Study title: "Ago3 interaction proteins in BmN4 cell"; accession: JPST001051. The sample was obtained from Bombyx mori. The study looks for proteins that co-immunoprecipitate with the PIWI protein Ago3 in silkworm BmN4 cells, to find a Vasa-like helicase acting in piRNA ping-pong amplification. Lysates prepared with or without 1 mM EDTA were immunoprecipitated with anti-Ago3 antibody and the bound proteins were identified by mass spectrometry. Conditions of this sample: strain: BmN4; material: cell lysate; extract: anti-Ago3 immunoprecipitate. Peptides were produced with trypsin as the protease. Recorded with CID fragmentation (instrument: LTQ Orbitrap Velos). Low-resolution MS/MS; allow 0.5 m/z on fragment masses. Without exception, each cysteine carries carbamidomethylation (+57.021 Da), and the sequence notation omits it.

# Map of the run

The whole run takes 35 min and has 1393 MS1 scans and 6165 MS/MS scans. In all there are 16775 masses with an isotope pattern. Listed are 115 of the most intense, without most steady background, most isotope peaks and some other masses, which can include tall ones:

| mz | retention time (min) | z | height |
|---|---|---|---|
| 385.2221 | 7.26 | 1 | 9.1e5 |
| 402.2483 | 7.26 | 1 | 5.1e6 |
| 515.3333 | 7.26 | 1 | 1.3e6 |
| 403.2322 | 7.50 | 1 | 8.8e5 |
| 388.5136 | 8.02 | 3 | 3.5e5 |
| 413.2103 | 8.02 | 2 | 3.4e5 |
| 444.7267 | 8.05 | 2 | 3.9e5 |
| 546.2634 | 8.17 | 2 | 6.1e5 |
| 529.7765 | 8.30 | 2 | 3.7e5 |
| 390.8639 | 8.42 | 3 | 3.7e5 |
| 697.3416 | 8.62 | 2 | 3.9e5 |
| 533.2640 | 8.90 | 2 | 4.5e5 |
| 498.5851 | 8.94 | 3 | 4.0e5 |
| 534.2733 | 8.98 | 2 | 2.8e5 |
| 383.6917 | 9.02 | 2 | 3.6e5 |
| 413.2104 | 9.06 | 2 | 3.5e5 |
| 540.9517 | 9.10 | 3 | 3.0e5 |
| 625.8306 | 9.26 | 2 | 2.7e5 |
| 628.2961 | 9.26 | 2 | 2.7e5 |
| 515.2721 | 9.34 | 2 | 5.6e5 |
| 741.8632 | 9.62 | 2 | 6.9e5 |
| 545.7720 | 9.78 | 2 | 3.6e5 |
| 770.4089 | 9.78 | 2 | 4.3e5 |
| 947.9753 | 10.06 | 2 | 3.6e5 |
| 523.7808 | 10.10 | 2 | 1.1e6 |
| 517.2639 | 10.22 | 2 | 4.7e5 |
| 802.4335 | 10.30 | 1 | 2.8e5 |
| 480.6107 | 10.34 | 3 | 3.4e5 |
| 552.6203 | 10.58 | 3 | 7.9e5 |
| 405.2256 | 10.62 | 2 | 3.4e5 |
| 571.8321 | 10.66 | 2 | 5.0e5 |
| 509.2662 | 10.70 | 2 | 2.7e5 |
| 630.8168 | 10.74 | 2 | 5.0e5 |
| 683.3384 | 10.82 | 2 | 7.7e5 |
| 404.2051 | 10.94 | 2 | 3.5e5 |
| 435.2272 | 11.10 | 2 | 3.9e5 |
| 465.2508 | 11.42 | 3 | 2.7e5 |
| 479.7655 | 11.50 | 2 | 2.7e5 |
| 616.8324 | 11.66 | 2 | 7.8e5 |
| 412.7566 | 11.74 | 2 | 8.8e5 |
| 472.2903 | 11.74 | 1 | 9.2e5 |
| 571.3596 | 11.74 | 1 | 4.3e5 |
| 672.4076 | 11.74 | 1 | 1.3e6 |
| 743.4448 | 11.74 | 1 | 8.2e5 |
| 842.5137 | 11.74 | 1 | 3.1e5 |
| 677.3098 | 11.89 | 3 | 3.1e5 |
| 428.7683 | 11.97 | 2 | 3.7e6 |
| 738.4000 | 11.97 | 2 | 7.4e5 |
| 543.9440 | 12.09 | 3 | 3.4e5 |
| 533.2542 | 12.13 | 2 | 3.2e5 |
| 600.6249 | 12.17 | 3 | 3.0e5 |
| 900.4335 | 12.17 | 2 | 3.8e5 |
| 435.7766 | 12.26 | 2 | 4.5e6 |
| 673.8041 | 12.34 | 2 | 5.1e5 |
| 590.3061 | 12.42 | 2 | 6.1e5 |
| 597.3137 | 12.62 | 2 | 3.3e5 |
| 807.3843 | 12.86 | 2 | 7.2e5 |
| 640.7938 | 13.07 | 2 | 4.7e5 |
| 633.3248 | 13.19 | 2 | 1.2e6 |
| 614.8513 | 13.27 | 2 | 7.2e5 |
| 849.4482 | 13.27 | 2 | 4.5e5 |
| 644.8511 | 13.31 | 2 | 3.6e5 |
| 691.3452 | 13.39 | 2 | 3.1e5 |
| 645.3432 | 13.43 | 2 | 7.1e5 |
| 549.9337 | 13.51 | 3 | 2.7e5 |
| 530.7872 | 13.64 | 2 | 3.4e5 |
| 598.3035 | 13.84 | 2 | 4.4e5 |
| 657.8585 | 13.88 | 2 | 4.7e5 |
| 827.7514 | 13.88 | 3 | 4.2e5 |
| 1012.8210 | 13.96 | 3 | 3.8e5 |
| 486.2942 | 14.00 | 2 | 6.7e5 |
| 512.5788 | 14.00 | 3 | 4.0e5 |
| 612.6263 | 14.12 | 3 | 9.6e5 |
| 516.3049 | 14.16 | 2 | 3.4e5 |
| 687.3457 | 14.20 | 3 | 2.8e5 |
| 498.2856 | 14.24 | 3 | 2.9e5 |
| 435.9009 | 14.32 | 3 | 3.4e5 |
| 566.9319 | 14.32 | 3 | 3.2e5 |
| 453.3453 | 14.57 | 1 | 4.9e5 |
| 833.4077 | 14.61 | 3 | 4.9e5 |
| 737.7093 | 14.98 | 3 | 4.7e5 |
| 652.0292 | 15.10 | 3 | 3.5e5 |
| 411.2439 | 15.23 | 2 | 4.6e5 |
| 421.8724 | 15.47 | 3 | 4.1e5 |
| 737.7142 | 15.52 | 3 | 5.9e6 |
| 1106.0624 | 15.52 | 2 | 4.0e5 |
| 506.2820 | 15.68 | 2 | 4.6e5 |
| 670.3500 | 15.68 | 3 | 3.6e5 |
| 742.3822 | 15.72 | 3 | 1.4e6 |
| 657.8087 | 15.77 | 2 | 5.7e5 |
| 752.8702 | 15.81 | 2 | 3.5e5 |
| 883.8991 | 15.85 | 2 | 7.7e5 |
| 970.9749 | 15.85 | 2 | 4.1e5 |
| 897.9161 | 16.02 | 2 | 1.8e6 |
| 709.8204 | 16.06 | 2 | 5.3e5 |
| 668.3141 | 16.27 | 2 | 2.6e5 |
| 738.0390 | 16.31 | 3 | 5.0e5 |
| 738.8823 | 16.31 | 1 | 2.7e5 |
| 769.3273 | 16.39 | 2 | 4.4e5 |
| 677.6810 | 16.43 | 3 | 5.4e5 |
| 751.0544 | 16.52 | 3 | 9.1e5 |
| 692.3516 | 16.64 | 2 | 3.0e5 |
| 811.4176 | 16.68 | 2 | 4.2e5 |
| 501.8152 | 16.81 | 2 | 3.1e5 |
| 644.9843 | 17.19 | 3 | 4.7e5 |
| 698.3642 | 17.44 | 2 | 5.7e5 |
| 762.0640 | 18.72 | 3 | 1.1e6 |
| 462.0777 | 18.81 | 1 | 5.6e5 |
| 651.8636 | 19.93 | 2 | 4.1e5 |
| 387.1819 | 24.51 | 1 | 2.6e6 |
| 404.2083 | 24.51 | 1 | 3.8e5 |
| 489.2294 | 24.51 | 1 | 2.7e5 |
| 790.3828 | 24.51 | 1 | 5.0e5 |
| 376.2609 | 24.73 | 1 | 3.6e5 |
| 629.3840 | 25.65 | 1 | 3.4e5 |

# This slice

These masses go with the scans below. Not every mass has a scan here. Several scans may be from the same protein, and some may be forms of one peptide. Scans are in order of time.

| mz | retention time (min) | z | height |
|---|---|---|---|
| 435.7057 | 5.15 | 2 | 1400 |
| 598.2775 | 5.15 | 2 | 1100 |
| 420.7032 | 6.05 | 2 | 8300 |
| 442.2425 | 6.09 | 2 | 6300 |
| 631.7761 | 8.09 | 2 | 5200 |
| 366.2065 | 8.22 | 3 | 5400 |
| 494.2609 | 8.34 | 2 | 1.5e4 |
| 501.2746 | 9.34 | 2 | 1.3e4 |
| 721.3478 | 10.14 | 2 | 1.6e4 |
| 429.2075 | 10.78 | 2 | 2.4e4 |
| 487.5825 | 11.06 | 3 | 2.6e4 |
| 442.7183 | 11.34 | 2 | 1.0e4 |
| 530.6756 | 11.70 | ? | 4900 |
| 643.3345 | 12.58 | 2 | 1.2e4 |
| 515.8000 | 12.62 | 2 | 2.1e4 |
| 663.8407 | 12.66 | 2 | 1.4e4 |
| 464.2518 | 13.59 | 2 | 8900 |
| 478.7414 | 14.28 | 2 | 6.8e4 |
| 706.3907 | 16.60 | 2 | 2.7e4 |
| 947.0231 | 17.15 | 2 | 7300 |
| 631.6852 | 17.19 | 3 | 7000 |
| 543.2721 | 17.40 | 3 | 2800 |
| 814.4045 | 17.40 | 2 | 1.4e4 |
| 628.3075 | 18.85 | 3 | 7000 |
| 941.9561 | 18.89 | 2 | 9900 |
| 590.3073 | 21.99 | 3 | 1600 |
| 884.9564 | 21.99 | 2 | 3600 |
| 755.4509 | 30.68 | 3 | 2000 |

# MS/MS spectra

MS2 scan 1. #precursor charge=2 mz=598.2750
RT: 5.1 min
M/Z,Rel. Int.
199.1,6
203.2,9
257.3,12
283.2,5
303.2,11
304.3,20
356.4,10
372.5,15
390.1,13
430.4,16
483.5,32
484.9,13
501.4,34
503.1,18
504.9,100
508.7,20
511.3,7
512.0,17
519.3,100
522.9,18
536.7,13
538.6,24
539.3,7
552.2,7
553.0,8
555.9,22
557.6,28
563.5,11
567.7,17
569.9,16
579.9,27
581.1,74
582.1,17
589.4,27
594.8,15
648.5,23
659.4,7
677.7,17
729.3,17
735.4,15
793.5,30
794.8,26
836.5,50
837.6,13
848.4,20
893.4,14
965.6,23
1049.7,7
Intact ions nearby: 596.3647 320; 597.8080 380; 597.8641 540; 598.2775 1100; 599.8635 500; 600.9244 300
First choice: TEETSESEKR (0.85)
From: RRM domain-containing protein (A0A8R2DL55)
Annotated peaks:
mz,ion
203.2,a2
303.2,y2
483.5,y8(2+)
501.4,y4-18
511.3,b9(2+)
519.3,y4
589.4,p-18(2+)
648.5,y5
659.4,b6-18
735.4,y6
836.5,y7
837.6,y7 13C
893.4,b8
965.6,y8

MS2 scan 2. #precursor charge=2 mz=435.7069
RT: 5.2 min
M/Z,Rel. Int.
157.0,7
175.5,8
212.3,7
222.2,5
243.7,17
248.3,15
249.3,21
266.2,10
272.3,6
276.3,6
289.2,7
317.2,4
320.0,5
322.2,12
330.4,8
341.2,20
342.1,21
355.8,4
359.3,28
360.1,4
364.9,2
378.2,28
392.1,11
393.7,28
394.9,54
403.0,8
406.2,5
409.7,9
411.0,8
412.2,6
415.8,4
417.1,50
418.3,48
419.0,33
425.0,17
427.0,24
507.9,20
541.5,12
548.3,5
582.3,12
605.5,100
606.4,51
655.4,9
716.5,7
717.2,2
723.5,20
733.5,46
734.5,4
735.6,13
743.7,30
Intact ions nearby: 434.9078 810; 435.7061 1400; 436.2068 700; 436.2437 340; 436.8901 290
First choice: HQGCVNR (0.98)
From: Glutamate-rich WD repeat-containing protein 1 (101746075, A0A8R2ASG4)
Annotated peaks:
mz,ion
248.3,b2-18
249.3,b2-17
266.2,b2
272.3,y2-17
289.2,y2
427.0,p-18(2+)
548.3,y4
582.3,b5
605.5,y5
606.4,y5 13C
716.5,y6-17
733.5,y6
734.5,y6 13C

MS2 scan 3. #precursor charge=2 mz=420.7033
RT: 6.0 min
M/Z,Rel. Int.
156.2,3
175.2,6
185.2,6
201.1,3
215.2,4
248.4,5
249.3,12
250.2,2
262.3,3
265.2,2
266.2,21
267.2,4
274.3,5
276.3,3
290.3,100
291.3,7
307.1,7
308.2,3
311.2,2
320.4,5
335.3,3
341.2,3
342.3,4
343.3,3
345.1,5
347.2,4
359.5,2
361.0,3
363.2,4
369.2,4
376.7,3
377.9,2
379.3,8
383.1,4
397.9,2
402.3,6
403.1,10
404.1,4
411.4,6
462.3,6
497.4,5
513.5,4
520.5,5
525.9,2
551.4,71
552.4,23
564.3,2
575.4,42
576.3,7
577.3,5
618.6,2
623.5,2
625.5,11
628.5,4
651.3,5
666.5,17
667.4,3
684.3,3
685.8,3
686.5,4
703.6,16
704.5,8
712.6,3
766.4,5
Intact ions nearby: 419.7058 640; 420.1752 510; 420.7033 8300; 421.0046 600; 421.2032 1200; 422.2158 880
First choice: HQLGDDR (0.95)
From: BTB domain-containing protein (101741519, A0A8R1WLU7)
Annotated peaks:
mz,ion
175.2,y1
249.3,b2-17
266.2,b2
290.3,y2
379.3,b3
462.3,y4
551.4,b5
552.4,b5 13C
575.4,y5
576.3,y5 13C
666.5,b6
667.4,b6 13C
703.6,y6
704.5,y6 13C

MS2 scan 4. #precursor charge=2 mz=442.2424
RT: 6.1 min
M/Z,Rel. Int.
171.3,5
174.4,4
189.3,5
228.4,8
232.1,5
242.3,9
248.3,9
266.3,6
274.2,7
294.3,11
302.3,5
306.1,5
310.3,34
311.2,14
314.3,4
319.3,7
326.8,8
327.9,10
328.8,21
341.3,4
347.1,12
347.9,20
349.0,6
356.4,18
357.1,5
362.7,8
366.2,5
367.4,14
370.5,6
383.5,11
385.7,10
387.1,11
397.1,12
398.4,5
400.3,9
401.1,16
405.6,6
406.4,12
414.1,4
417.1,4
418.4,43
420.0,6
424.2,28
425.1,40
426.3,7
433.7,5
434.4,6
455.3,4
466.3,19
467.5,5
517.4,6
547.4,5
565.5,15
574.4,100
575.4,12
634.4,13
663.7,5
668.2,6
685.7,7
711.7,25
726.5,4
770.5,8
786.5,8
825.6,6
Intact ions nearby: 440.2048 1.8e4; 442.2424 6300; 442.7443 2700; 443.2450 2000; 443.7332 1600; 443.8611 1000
First choice: ATHGVVSGR (0.99)
From: Uncharacterized protein (A0A8R1WHV7)
Annotated peaks:
mz,ion
302.3,y3-17
310.3,b3
319.3,y3
356.4,y7(2+)
367.4,b4
400.3,y4-18
418.4,y4
466.3,b5
517.4,y5
547.4,b6-18
565.5,b6
574.4,y6
575.4,y6 13C
634.4,b7-18
711.7,y7

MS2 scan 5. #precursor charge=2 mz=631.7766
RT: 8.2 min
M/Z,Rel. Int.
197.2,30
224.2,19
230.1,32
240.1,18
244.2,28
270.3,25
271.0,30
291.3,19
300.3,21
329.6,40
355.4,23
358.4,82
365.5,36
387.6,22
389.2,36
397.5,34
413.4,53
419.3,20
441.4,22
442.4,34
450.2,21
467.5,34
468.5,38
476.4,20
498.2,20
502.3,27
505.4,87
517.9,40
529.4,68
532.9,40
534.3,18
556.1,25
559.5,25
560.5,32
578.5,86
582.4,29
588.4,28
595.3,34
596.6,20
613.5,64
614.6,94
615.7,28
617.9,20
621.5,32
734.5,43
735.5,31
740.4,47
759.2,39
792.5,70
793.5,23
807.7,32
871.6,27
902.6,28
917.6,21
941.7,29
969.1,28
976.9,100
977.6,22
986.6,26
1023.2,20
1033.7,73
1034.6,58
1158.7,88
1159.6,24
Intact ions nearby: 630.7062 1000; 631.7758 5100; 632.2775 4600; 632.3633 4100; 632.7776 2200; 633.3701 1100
First choice: NDGNQNDFGGPK (0.98)
From: RNA helicase (A0A8R1WKE7)
Annotated peaks:
mz,ion
244.2,y2
270.3,b3-17
358.4,y4
505.4,y5
529.4,b5
734.5,y7
1033.7,y10
1034.6,y10 13C

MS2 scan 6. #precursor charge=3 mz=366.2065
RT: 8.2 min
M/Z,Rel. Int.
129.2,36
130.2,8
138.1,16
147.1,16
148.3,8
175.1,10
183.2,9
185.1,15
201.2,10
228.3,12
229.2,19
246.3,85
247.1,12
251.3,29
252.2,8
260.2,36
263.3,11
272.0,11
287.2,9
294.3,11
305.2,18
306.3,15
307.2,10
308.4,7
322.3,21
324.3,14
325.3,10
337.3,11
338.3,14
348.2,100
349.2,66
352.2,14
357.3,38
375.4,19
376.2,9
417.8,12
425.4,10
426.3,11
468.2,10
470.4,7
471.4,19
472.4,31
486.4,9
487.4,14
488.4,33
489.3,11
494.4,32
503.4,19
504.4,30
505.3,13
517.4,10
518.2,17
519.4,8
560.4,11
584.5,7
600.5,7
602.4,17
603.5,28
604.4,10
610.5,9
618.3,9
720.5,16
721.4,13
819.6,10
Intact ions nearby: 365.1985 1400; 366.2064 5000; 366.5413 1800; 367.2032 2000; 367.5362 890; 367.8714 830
First choice: HLDKDIEVK (0.98)
From: Serine/threonine-protein phosphatase PGAM5, mitochondrial (A0A8R2AQZ6)
Annotated peaks:
mz,ion
129.2,y1-18
147.1,y1
228.3,y2-18
246.3,y2
251.3,b2
305.2,b5(2+)
348.2,b3-18
357.3,y3-18 or y6-18(2+)
375.4,y3
426.3,b7(2+)
470.4,y4-18
471.4,y4-17 or y8-18(2+)
488.4,y4
489.3,y4 13C
494.4,b4
603.5,y5
604.4,y5 13C

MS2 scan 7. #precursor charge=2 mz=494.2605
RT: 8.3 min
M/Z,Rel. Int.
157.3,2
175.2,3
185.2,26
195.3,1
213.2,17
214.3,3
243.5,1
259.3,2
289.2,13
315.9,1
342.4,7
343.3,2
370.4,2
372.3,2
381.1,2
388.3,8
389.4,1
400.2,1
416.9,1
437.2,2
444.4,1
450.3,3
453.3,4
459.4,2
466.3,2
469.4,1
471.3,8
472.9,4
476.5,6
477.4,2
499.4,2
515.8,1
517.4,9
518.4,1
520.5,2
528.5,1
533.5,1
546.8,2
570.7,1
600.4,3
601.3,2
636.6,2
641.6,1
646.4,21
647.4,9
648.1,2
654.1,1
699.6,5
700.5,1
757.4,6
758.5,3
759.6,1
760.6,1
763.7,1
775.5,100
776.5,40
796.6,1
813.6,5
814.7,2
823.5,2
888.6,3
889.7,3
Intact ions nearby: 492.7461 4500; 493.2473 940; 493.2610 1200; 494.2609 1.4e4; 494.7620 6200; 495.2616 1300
First choice: VIEEEVNR (0.99)
From: Uncharacterized protein (A0A8R1WHV7)
Annotated peaks:
mz,ion
157.3,y1-18
175.2,y1
185.2,a2
213.2,b2
289.2,y2
342.4,b3
453.3,b4-18
471.3,b4
517.4,y4
518.4,y4 13C
600.4,b5
601.3,b5 13C
646.4,y5
647.4,y5 13C
699.6,b6
700.5,b6 13C
757.4,y6-18
775.5,y6
776.5,y6 13C
813.6,b7
814.7,b7 13C
888.6,y7

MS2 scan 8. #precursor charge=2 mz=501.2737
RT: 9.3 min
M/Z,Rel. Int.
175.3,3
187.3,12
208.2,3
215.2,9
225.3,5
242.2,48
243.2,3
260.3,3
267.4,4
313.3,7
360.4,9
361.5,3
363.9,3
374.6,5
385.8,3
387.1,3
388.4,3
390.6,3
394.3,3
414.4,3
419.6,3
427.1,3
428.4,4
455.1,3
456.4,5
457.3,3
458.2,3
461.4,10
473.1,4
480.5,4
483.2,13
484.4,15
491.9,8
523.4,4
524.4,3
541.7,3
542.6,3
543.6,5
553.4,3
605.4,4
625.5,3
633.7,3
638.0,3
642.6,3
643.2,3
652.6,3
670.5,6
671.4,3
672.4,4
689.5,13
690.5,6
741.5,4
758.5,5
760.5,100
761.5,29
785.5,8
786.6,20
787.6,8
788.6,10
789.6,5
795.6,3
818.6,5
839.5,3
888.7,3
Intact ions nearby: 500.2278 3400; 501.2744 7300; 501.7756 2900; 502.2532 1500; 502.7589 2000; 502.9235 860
First choice: IQADLTGQR (0.99)
From: Serine/threonine-protein phosphatase PGAM5, mitochondrial (A0A8R2AQZ6)
Annotated peaks:
mz,ion
175.3,y1
225.3,b2-17
242.2,b2
313.3,b3
360.4,y3
361.5,y3 13C
428.4,b4
461.4,y4
523.4,b5-18
625.5,b6-17
642.6,b6
672.4,y6-17
689.5,y6
690.5,y6 13C
760.5,y7
761.5,y7 13C

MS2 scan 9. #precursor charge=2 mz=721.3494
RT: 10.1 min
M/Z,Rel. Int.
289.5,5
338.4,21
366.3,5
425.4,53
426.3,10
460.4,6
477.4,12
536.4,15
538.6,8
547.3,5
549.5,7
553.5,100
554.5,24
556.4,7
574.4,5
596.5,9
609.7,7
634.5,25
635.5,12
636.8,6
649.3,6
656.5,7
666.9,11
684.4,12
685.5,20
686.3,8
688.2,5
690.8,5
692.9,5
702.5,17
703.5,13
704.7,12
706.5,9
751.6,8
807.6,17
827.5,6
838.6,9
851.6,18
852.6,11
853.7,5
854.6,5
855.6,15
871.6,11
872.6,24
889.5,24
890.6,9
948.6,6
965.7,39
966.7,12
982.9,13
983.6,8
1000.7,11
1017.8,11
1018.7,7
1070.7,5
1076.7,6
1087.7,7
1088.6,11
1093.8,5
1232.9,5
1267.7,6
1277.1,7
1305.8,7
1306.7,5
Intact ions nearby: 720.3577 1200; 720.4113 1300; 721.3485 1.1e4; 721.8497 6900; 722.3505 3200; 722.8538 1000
First choice: FSNQNQGIQSYR (0.99)
From: RNA helicase (A0A8R1WKE7)
Annotated peaks:
mz,ion
338.4,y2
425.4,y3
426.3,y3 13C
460.4,b4-17
477.4,b4
536.4,y4-17
553.5,y4
554.5,y4 13C
574.4,b5-17
702.5,b6-17
706.5,y6-17
851.6,y7
852.6,y7 13C
871.6,b8-18
872.6,b8-17
889.5,b8
890.6,b8 13C
948.6,y8-17
965.7,y8
966.7,y8 13C
1000.7,b9-17
1017.8,b9
1018.7,b9 13C
1087.7,b10-17
1093.8,y9
1267.7,b11

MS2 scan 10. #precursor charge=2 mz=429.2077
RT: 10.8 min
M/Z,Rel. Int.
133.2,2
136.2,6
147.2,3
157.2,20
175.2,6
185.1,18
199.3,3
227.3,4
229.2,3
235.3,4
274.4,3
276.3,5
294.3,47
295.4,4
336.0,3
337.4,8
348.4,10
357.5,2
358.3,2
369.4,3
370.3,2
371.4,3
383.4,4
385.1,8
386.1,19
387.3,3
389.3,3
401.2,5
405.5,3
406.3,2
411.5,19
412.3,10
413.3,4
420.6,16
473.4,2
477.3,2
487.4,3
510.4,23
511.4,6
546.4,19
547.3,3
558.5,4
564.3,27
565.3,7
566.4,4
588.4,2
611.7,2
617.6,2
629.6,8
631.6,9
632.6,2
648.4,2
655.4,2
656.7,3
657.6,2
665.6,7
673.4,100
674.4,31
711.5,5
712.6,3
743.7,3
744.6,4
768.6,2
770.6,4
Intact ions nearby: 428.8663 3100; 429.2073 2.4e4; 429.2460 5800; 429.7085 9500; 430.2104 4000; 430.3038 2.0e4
First choice: SPYSEFK (0.90)
From: Small ribosomal subunit protein uS5 (RpS2, Q5UAP3)
Annotated peaks:
mz,ion
136.2,Y immonium
147.2,y1
157.2,a2
185.1,b2
276.3,y2-18
294.3,y2
348.4,b3
386.1,y6(2+)
420.6,p-18(2+)
510.4,y4
511.4,y4 13C
546.4,b5-18
547.3,b5-18 13C
564.3,b5
565.3,b5 13C
655.4,y5-18
673.4,y5
674.4,y5 13C
711.5,b6
712.6,b6 13C
770.6,y6

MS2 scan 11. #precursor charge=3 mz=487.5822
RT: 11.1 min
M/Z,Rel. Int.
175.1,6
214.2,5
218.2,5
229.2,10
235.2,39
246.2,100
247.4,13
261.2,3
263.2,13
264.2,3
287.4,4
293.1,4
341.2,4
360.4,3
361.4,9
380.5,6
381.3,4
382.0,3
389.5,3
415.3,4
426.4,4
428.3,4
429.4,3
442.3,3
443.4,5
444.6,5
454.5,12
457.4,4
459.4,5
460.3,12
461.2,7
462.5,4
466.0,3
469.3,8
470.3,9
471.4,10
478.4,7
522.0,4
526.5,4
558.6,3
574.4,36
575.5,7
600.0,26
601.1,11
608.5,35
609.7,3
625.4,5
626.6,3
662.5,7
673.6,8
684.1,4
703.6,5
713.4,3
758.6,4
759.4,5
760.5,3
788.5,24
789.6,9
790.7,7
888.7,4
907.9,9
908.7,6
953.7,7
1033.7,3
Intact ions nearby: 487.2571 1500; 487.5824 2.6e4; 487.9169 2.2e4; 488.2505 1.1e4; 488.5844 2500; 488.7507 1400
First choice: DFYKPHVNVDAR (0.99)
From: RNA helicase (A0A8R1WKE7)
Annotated peaks:
mz,ion
229.2,y2-17
235.2,a2
246.2,y2
263.2,b2
361.4,y3
426.4,b3
442.3,y4-18
454.5,y8(2+)
460.3,y4
574.4,y5
575.5,y5 13C
600.0,y10(2+)
608.5,b10(2+)
673.6,y6 or y11(2+)
788.5,b6
789.6,b6 13C

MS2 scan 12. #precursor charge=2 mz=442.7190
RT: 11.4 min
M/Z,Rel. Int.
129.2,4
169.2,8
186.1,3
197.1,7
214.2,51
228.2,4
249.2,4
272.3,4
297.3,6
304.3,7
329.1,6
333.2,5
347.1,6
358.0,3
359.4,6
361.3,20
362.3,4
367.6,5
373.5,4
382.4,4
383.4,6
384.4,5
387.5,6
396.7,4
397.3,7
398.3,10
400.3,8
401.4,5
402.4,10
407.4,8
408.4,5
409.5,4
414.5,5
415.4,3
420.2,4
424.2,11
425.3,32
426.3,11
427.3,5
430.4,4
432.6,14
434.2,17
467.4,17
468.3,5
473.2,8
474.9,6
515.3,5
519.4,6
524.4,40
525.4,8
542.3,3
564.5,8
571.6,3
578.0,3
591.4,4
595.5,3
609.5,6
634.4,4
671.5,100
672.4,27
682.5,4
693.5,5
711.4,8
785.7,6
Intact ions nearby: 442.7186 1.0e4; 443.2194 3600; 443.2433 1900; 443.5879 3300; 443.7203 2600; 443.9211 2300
First choice: VNFGYER (0.98)
From: Uncharacterized protein (A0A8R1WHV7)
Annotated peaks:
mz,ion
214.2,b2
304.3,y2
333.2,a3
361.3,b3
362.3,b3 13C
400.3,b4-18
434.2,p-18(2+)
467.4,y3
468.3,y3 13C
524.4,y4
525.4,y4 13C
671.5,y5
672.4,y5 13C
682.5,a6
693.5,b6-17

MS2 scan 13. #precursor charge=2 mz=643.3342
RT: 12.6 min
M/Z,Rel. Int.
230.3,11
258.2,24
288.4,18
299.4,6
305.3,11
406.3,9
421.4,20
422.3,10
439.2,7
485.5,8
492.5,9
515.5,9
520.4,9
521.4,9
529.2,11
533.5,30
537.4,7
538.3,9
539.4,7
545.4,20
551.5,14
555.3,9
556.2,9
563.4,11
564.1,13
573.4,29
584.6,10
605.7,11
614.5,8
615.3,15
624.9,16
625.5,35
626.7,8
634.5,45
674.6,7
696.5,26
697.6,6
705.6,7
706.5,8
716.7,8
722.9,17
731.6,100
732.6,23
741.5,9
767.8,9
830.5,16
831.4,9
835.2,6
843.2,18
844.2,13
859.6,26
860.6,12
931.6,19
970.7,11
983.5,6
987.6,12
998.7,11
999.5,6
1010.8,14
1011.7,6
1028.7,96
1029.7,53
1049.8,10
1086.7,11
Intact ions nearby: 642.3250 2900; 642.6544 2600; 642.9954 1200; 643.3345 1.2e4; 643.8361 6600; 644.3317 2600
First choice: CPPTVSVQELR (0.98)
From: BTB domain-containing protein (101741519, A0A8R1WLU7)
Annotated peaks:
mz,ion
258.2,b2
288.4,y2
439.2,b4-17
537.4,b5-18
545.4,y4
555.3,b5
563.4,y10(2+)
614.5,a6
634.5,p-18(2+)
731.6,y6
732.6,y6 13C
741.5,b7
830.5,y7
831.4,y7 13C
931.6,y8
998.7,b9
999.5,b9 13C
1028.7,y9
1029.7,y9 13C

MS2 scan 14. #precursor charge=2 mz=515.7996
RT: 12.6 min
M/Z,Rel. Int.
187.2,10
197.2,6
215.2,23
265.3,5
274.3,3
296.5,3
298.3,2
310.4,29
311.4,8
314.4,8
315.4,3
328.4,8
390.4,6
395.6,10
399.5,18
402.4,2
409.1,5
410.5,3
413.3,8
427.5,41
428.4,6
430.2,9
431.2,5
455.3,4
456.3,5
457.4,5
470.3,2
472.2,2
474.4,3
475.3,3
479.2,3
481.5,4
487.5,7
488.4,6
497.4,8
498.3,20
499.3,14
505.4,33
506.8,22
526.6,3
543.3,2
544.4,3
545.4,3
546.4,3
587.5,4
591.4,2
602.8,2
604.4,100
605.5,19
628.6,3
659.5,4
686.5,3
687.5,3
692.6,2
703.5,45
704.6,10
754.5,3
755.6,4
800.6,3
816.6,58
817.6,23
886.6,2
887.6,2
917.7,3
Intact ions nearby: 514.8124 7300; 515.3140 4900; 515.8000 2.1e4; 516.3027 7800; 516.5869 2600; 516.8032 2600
First choice: ITLVVDNTR (0.99)
From: BTB domain-containing protein (101741519, A0A8R1WLU7)
Annotated peaks:
mz,ion
187.2,a2
197.2,b2-18
215.2,b2
310.4,b3-18
328.4,b3
390.4,y3
427.5,b4
428.4,b4 13C
505.4,y4
506.8,p-18(2+)
526.6,b5
587.5,y5-17
604.4,y5
605.5,y5 13C
686.5,y6-17
703.5,y6
704.6,y6 13C
755.6,b7
816.6,y7
817.6,y7 13C
917.7,y8

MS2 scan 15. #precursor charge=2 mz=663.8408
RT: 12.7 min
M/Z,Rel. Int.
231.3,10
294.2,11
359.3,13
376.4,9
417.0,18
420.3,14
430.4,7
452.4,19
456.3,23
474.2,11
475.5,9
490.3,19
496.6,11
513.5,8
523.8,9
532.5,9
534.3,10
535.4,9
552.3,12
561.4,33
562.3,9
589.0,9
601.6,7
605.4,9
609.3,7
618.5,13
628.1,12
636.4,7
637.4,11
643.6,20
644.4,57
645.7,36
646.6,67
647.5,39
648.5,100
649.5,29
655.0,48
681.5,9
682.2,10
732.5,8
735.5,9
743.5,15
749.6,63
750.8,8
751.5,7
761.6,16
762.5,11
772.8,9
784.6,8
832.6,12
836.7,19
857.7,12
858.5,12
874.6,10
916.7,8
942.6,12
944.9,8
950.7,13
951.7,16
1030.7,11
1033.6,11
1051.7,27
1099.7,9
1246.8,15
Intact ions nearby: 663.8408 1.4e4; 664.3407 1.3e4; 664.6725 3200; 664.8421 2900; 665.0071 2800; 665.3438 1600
First choice: QFTNSTPVGTFK (0.98)
From: Glutamate-rich WD repeat-containing protein 1 (101746075, A0A8R2ASG4)
Annotated peaks:
mz,ion
294.2,y2
359.3,b3-18
452.4,y4
561.4,b5-17
562.3,b5-17 13C
648.5,y6
649.5,y6 13C
655.0,p-18(2+)
732.5,y7-17
749.6,y7
836.7,y8
950.7,y9
1033.6,b10
1051.7,y10

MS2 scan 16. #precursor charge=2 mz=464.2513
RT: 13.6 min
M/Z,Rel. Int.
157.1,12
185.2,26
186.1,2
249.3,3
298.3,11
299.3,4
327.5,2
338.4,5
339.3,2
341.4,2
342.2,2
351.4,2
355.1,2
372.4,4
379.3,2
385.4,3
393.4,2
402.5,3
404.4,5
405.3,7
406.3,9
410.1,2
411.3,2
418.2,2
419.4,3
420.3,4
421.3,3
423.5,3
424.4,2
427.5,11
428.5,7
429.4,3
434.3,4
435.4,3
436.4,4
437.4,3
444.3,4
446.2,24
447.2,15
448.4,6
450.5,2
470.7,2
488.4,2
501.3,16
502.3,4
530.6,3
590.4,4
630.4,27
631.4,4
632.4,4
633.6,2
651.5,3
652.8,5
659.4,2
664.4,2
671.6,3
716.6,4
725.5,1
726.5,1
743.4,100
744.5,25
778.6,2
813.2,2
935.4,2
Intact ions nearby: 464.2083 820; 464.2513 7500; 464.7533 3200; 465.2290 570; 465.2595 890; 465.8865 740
First choice: AILEYYR (0.99)
From: BTB domain-containing protein (101741519, A0A8R1WLU7)
Annotated peaks:
mz,ion
157.1,a2 or y1-18
185.2,b2
298.3,b3
338.4,y2
372.4,y5(2+)
427.5,b4
501.3,y3
502.3,y3 13C
590.4,b5
630.4,y4
631.4,y4 13C
743.4,y5
744.5,y5 13C

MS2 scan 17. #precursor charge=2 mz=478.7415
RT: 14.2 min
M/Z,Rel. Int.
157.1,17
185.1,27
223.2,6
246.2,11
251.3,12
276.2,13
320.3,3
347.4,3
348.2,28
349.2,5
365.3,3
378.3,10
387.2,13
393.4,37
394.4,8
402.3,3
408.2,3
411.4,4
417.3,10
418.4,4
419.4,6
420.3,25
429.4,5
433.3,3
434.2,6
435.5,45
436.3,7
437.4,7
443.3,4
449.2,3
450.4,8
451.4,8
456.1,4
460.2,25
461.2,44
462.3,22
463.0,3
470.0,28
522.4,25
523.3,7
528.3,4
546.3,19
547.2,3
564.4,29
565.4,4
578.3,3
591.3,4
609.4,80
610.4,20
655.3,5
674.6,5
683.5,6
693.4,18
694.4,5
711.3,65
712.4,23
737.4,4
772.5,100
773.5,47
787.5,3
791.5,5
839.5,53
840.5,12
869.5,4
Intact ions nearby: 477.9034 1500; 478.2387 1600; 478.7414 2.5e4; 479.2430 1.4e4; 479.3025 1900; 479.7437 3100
Relative to scan 10, this peptide measures about 99.07 Da heavier. Recurring here: scan 10's b2, b3, b5 and b6. Moved by the same mass: that scan's y1 to 246.2 (y2 here), y2 to 393.4 (y3 here), y4 to 609.4 (y5 here), y5 to 772.5 (y6 here), y6 to 869.5 (y7 here).
First choice: SPYSEFKV (0.99)
From: Small ribosomal subunit protein uS5 (RpS2, Q5UAP3)
Annotated peaks:
mz,ion
157.1,a2
185.1,b2
246.2,y2
320.3,a3
348.2,b3
393.4,y3
394.4,y3 13C
417.3,b4-18
418.4,b4-18 13C
420.3,b7(2+)
435.5,y7(2+)
470.0,p-18(2+)
522.4,y4
523.3,y4 13C
546.3,b5-18
547.2,b5-18 13C
564.4,b5
565.4,b5 13C
591.3,y5-18
609.4,y5
610.4,y5 13C
693.4,b6-18
694.4,b6-18 13C
711.3,b6
712.4,b6 13C
772.5,y6
773.5,y6 13C
839.5,b7
840.5,b7 13C
869.5,y7

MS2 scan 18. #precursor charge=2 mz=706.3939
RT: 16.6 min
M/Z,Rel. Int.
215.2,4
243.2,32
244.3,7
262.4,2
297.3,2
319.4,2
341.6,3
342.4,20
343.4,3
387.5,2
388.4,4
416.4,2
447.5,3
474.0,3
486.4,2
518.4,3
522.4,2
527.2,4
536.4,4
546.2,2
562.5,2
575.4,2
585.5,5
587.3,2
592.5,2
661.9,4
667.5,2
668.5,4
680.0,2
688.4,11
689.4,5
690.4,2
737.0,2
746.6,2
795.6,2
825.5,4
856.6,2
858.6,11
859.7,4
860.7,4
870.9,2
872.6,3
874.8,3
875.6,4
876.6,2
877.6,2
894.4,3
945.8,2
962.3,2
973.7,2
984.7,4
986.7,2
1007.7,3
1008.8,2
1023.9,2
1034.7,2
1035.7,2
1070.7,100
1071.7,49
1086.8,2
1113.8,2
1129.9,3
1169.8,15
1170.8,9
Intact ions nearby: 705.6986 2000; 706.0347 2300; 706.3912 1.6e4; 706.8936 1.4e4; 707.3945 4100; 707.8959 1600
First choice: IEVPVEQVLEEK (0.99)
From: Uncharacterized protein (A0A8R1WHV7)
Annotated peaks:
mz,ion
215.2,a2
243.2,b2
342.4,b3
388.4,y3-17
518.4,y4
585.5,y10(2+)
667.5,b6
795.6,b7
874.8,y7
973.7,y8
1007.7,b9
1008.8,b9 13C
1070.7,y9
1071.7,y9 13C
1169.8,y10
1170.8,y10 13C

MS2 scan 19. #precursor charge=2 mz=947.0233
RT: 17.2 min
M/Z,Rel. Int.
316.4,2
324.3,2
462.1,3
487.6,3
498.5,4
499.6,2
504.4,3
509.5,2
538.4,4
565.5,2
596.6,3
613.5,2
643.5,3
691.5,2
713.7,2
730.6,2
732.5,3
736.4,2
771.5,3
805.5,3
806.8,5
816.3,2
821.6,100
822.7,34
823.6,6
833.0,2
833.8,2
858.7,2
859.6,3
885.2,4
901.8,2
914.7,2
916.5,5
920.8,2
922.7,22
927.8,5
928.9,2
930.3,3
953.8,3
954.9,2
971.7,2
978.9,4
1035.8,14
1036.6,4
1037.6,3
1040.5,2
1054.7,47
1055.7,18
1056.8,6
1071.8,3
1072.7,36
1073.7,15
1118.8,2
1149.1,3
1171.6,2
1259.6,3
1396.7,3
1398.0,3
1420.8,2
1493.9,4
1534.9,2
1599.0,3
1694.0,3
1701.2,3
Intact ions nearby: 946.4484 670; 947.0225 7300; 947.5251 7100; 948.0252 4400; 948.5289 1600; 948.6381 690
First choice: TVEATNEILTPPEPLIR (0.90)
From: Uncharacterized protein (A0A8R1WHV7)
Annotated peaks:
mz,ion
462.1,y8(2+)
498.5,y4
821.6,y7
822.7,y7 13C
922.7,y8
971.7,b9
1035.8,y9
1036.6,y9 13C
1054.7,b10-18
1055.7,b10-18 13C
1072.7,b10
1073.7,b10 13C

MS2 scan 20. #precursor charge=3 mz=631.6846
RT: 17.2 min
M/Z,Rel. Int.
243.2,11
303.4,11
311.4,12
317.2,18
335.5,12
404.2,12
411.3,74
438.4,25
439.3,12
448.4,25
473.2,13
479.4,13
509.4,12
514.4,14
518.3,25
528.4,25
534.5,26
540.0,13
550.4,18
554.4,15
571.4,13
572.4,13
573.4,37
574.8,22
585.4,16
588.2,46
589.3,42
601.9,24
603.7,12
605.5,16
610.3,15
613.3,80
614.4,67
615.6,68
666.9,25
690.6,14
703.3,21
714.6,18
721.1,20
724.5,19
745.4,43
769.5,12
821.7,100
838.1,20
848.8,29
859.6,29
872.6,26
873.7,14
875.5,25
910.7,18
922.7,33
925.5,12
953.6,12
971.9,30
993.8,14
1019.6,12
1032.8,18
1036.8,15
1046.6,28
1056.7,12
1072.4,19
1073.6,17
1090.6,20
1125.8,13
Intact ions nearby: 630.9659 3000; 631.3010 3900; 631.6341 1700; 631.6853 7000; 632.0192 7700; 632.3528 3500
First choice: TVEATNEILTPPEPLIR (0.90)
From: Uncharacterized protein (A0A8R1WHV7)
Annotated peaks:
mz,ion
411.3,y7(2+)
585.4,b11(2+)
724.5,y6
745.4,b7
821.7,y7
922.7,y8

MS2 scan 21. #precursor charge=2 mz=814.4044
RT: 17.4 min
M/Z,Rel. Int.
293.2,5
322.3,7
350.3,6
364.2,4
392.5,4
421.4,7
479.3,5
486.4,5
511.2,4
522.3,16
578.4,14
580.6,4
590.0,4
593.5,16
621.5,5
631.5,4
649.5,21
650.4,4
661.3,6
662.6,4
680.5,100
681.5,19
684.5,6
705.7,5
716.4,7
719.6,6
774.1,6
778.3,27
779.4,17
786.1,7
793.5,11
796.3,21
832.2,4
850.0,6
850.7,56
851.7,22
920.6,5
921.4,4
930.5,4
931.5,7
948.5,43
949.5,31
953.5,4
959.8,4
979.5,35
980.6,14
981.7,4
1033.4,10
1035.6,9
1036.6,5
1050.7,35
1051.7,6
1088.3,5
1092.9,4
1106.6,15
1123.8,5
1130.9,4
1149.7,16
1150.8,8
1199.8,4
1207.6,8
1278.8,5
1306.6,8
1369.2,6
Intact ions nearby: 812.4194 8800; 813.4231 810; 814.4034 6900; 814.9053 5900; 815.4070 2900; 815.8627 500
First choice: GEYEVAEGISATVFR (0.99)
From: BTB domain-containing protein (101741519, A0A8R1WLU7)
Annotated peaks:
mz,ion
350.3,b3
421.4,y3
479.3,b4
522.3,y4
578.4,b5
593.5,y5
621.5,a6
649.5,b6
650.4,b6 13C
680.5,y6
681.5,y6 13C
778.3,b7
779.4,b7 13C
786.1,y14(2+)
793.5,y7
850.7,y8
851.7,y8 13C
920.6,a9
930.5,b9-18
948.5,b9
949.5,b9 13C
979.5,y9
980.6,y9 13C
1035.6,b10
1036.6,b10 13C
1050.7,y10
1051.7,y10 13C
1106.6,b11
1149.7,y11
1150.8,y11 13C
1207.6,b12
1306.6,b13

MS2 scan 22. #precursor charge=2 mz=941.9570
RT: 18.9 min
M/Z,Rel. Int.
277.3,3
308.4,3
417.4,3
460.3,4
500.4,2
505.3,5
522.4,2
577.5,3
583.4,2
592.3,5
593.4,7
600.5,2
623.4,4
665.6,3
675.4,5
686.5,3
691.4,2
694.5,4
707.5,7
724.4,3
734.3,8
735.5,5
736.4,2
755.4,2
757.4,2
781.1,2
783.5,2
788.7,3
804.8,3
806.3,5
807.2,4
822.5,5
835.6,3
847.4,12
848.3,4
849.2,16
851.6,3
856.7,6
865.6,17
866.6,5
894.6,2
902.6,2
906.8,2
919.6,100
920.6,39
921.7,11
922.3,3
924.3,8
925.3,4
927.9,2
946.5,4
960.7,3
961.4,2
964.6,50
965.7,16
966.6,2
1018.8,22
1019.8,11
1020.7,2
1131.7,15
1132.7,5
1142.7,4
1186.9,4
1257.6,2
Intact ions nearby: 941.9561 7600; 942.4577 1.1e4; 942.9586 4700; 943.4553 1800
First choice: EACDYLLVPFDANTVR (0.90)
From: BTB domain-containing protein (101741519, A0A8R1WLU7)
Annotated peaks:
mz,ion
675.4,y6
724.4,a6
822.5,y7
847.4,b7-18
848.3,b7-18 13C
865.6,b7
866.6,b7 13C
902.6,y8-17
919.6,y8
920.6,y8 13C
946.5,b8-18
964.6,b8
965.7,b8 13C
1018.8,y9
1019.8,y9 13C
1131.7,y10
1132.7,y10 13C

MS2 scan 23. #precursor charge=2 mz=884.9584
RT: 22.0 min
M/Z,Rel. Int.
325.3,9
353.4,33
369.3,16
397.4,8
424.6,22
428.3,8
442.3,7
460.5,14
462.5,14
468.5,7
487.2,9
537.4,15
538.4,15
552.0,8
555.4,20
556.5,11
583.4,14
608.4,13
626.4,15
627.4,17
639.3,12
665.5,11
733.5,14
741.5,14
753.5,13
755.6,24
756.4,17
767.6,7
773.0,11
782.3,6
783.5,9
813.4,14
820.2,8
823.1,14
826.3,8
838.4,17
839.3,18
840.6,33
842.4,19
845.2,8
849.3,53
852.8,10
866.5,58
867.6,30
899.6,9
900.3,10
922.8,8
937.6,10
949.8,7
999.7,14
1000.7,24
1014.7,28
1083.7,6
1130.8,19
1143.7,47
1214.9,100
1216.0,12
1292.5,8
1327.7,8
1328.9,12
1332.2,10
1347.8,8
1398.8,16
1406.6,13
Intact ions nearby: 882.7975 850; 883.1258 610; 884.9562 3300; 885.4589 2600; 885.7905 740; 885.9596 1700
First choice: EIQALAEDFLTDYIK (0.99)
From: RNA helicase (A0A8R1WKE7)
Annotated peaks:
mz,ion
353.4,b3-18
442.3,b4
537.4,b5-18
555.4,b5
608.4,b6-18
626.4,b6
639.3,y5
755.6,b7
899.6,y7
999.7,b9-18
1000.7,b9-17
1014.7,y8
1130.8,b10
1143.7,y9
1214.9,y10
1216.0,y10 13C
1327.7,y11
1328.9,b12-18
1398.8,y12

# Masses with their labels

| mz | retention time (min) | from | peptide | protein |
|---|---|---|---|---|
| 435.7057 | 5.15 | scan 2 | HQGCVNR | Glutamate-rich WD repeat-containing protein 1 (A0A8R2ASG4) |
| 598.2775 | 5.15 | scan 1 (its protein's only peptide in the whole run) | TEETSESEKR | RRM domain-containing protein (A0A8R2DL55) (rests on one peptide) |
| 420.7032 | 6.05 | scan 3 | HQLGDDR | BTB domain-containing protein (A0A8R1WLU7) |
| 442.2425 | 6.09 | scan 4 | ATHGVVSGR | Uncharacterized protein (A0A8R1WHV7) |
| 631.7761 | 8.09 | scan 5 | NDGNQNDFGGPK | RNA helicase (A0A8R1WKE7) |
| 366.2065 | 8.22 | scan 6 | HLDKDIEVK | Serine/threonine-protein phosphatase PGAM5, mitochondrial (A0A8R2AQZ6) |
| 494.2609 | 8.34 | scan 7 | VIEEEVNR | Uncharacterized protein (A0A8R1WHV7) |
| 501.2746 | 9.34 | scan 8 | IQADLTGQR | Serine/threonine-protein phosphatase PGAM5, mitochondrial (A0A8R2AQZ6) |
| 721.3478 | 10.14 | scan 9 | FSNQNQGIQSYR | RNA helicase (A0A8R1WKE7) |
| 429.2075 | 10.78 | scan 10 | SPYSEFK | RpS2 |
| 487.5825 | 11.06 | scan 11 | DFYKPHVNVDAR | RNA helicase (A0A8R1WKE7) |
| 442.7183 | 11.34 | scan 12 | VNFGYER | Uncharacterized protein (A0A8R1WHV7) |
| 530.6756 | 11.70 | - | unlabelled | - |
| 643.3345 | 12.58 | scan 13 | CPPTVSVQELR | BTB domain-containing protein (A0A8R1WLU7) |
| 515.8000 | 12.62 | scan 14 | ITLVVDNTR | BTB domain-containing protein (A0A8R1WLU7) |
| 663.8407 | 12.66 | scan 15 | QFTNSTPVGTFK | Glutamate-rich WD repeat-containing protein 1 (A0A8R2ASG4) |
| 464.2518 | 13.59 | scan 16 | AILEYYR | BTB domain-containing protein (A0A8R1WLU7) |
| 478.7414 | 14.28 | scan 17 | SPYSEFKV | RpS2 |
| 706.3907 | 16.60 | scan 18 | IEVPVEQVLEEK | Uncharacterized protein (A0A8R1WHV7) |
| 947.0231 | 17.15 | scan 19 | TVEATNEILTPPEPLIR | Uncharacterized protein (A0A8R1WHV7) |
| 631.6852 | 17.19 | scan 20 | TVEATNEILTPPEPLIR | Uncharacterized protein (A0A8R1WHV7) |
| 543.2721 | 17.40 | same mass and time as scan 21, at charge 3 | GEYEVAEGISATVFR | BTB domain-containing protein (A0A8R1WLU7) |
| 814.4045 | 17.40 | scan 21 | GEYEVAEGISATVFR | BTB domain-containing protein (A0A8R1WLU7) |
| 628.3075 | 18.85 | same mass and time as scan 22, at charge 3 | EACDYLLVPFDANTVR | BTB domain-containing protein (A0A8R1WLU7) |
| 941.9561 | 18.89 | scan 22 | EACDYLLVPFDANTVR | BTB domain-containing protein (A0A8R1WLU7) |
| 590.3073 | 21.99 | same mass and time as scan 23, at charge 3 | EIQALAEDFLTDYIK | RNA helicase (A0A8R1WKE7) |
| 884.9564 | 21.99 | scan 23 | EIQALAEDFLTDYIK | RNA helicase (A0A8R1WKE7) |
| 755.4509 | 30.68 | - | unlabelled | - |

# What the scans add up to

- Scans 2 and 15: 2 peptides of Glutamate-rich WD repeat-containing protein 1 (101746075, A0A8R2ASG4). These scans cover residues 147-153 and 339-350 of its 444 residues.
- Scans 3, 13, 14, 16, 21 and 22: 6 peptides of BTB domain-containing protein (101741519, A0A8R1WLU7). These scans cover residues 82-97, 130-151 and 157-183 of its 377 residues.
- Scans 4, 7, 12, 18, 19 and 20: 5 peptides of Uncharacterized protein (A0A8R1WHV7). These scans cover residues 260-276, 351-359, 483-489, 503-514 and 516-523 of its 1282 residues.
- Scans 5, 9, 11 and 23: 4 peptides of RNA helicase (A0A8R1WKE7). These scans cover residues 69-80, 195-206, 424-438 and 674-685 of its 823 residues.
- Scans 6 and 8: 2 peptides of Serine/threonine-protein phosphatase PGAM5, mitochondrial (A0A8R2AQZ6). These scans cover residues 120-128 and 157-165 of its 284 residues.
- Scans 10 and 17: 2 peptides of Small ribosomal subunit protein uS5 (RpS2, Q5UAP3). These scans cover residues 254-261 of its 261 residues.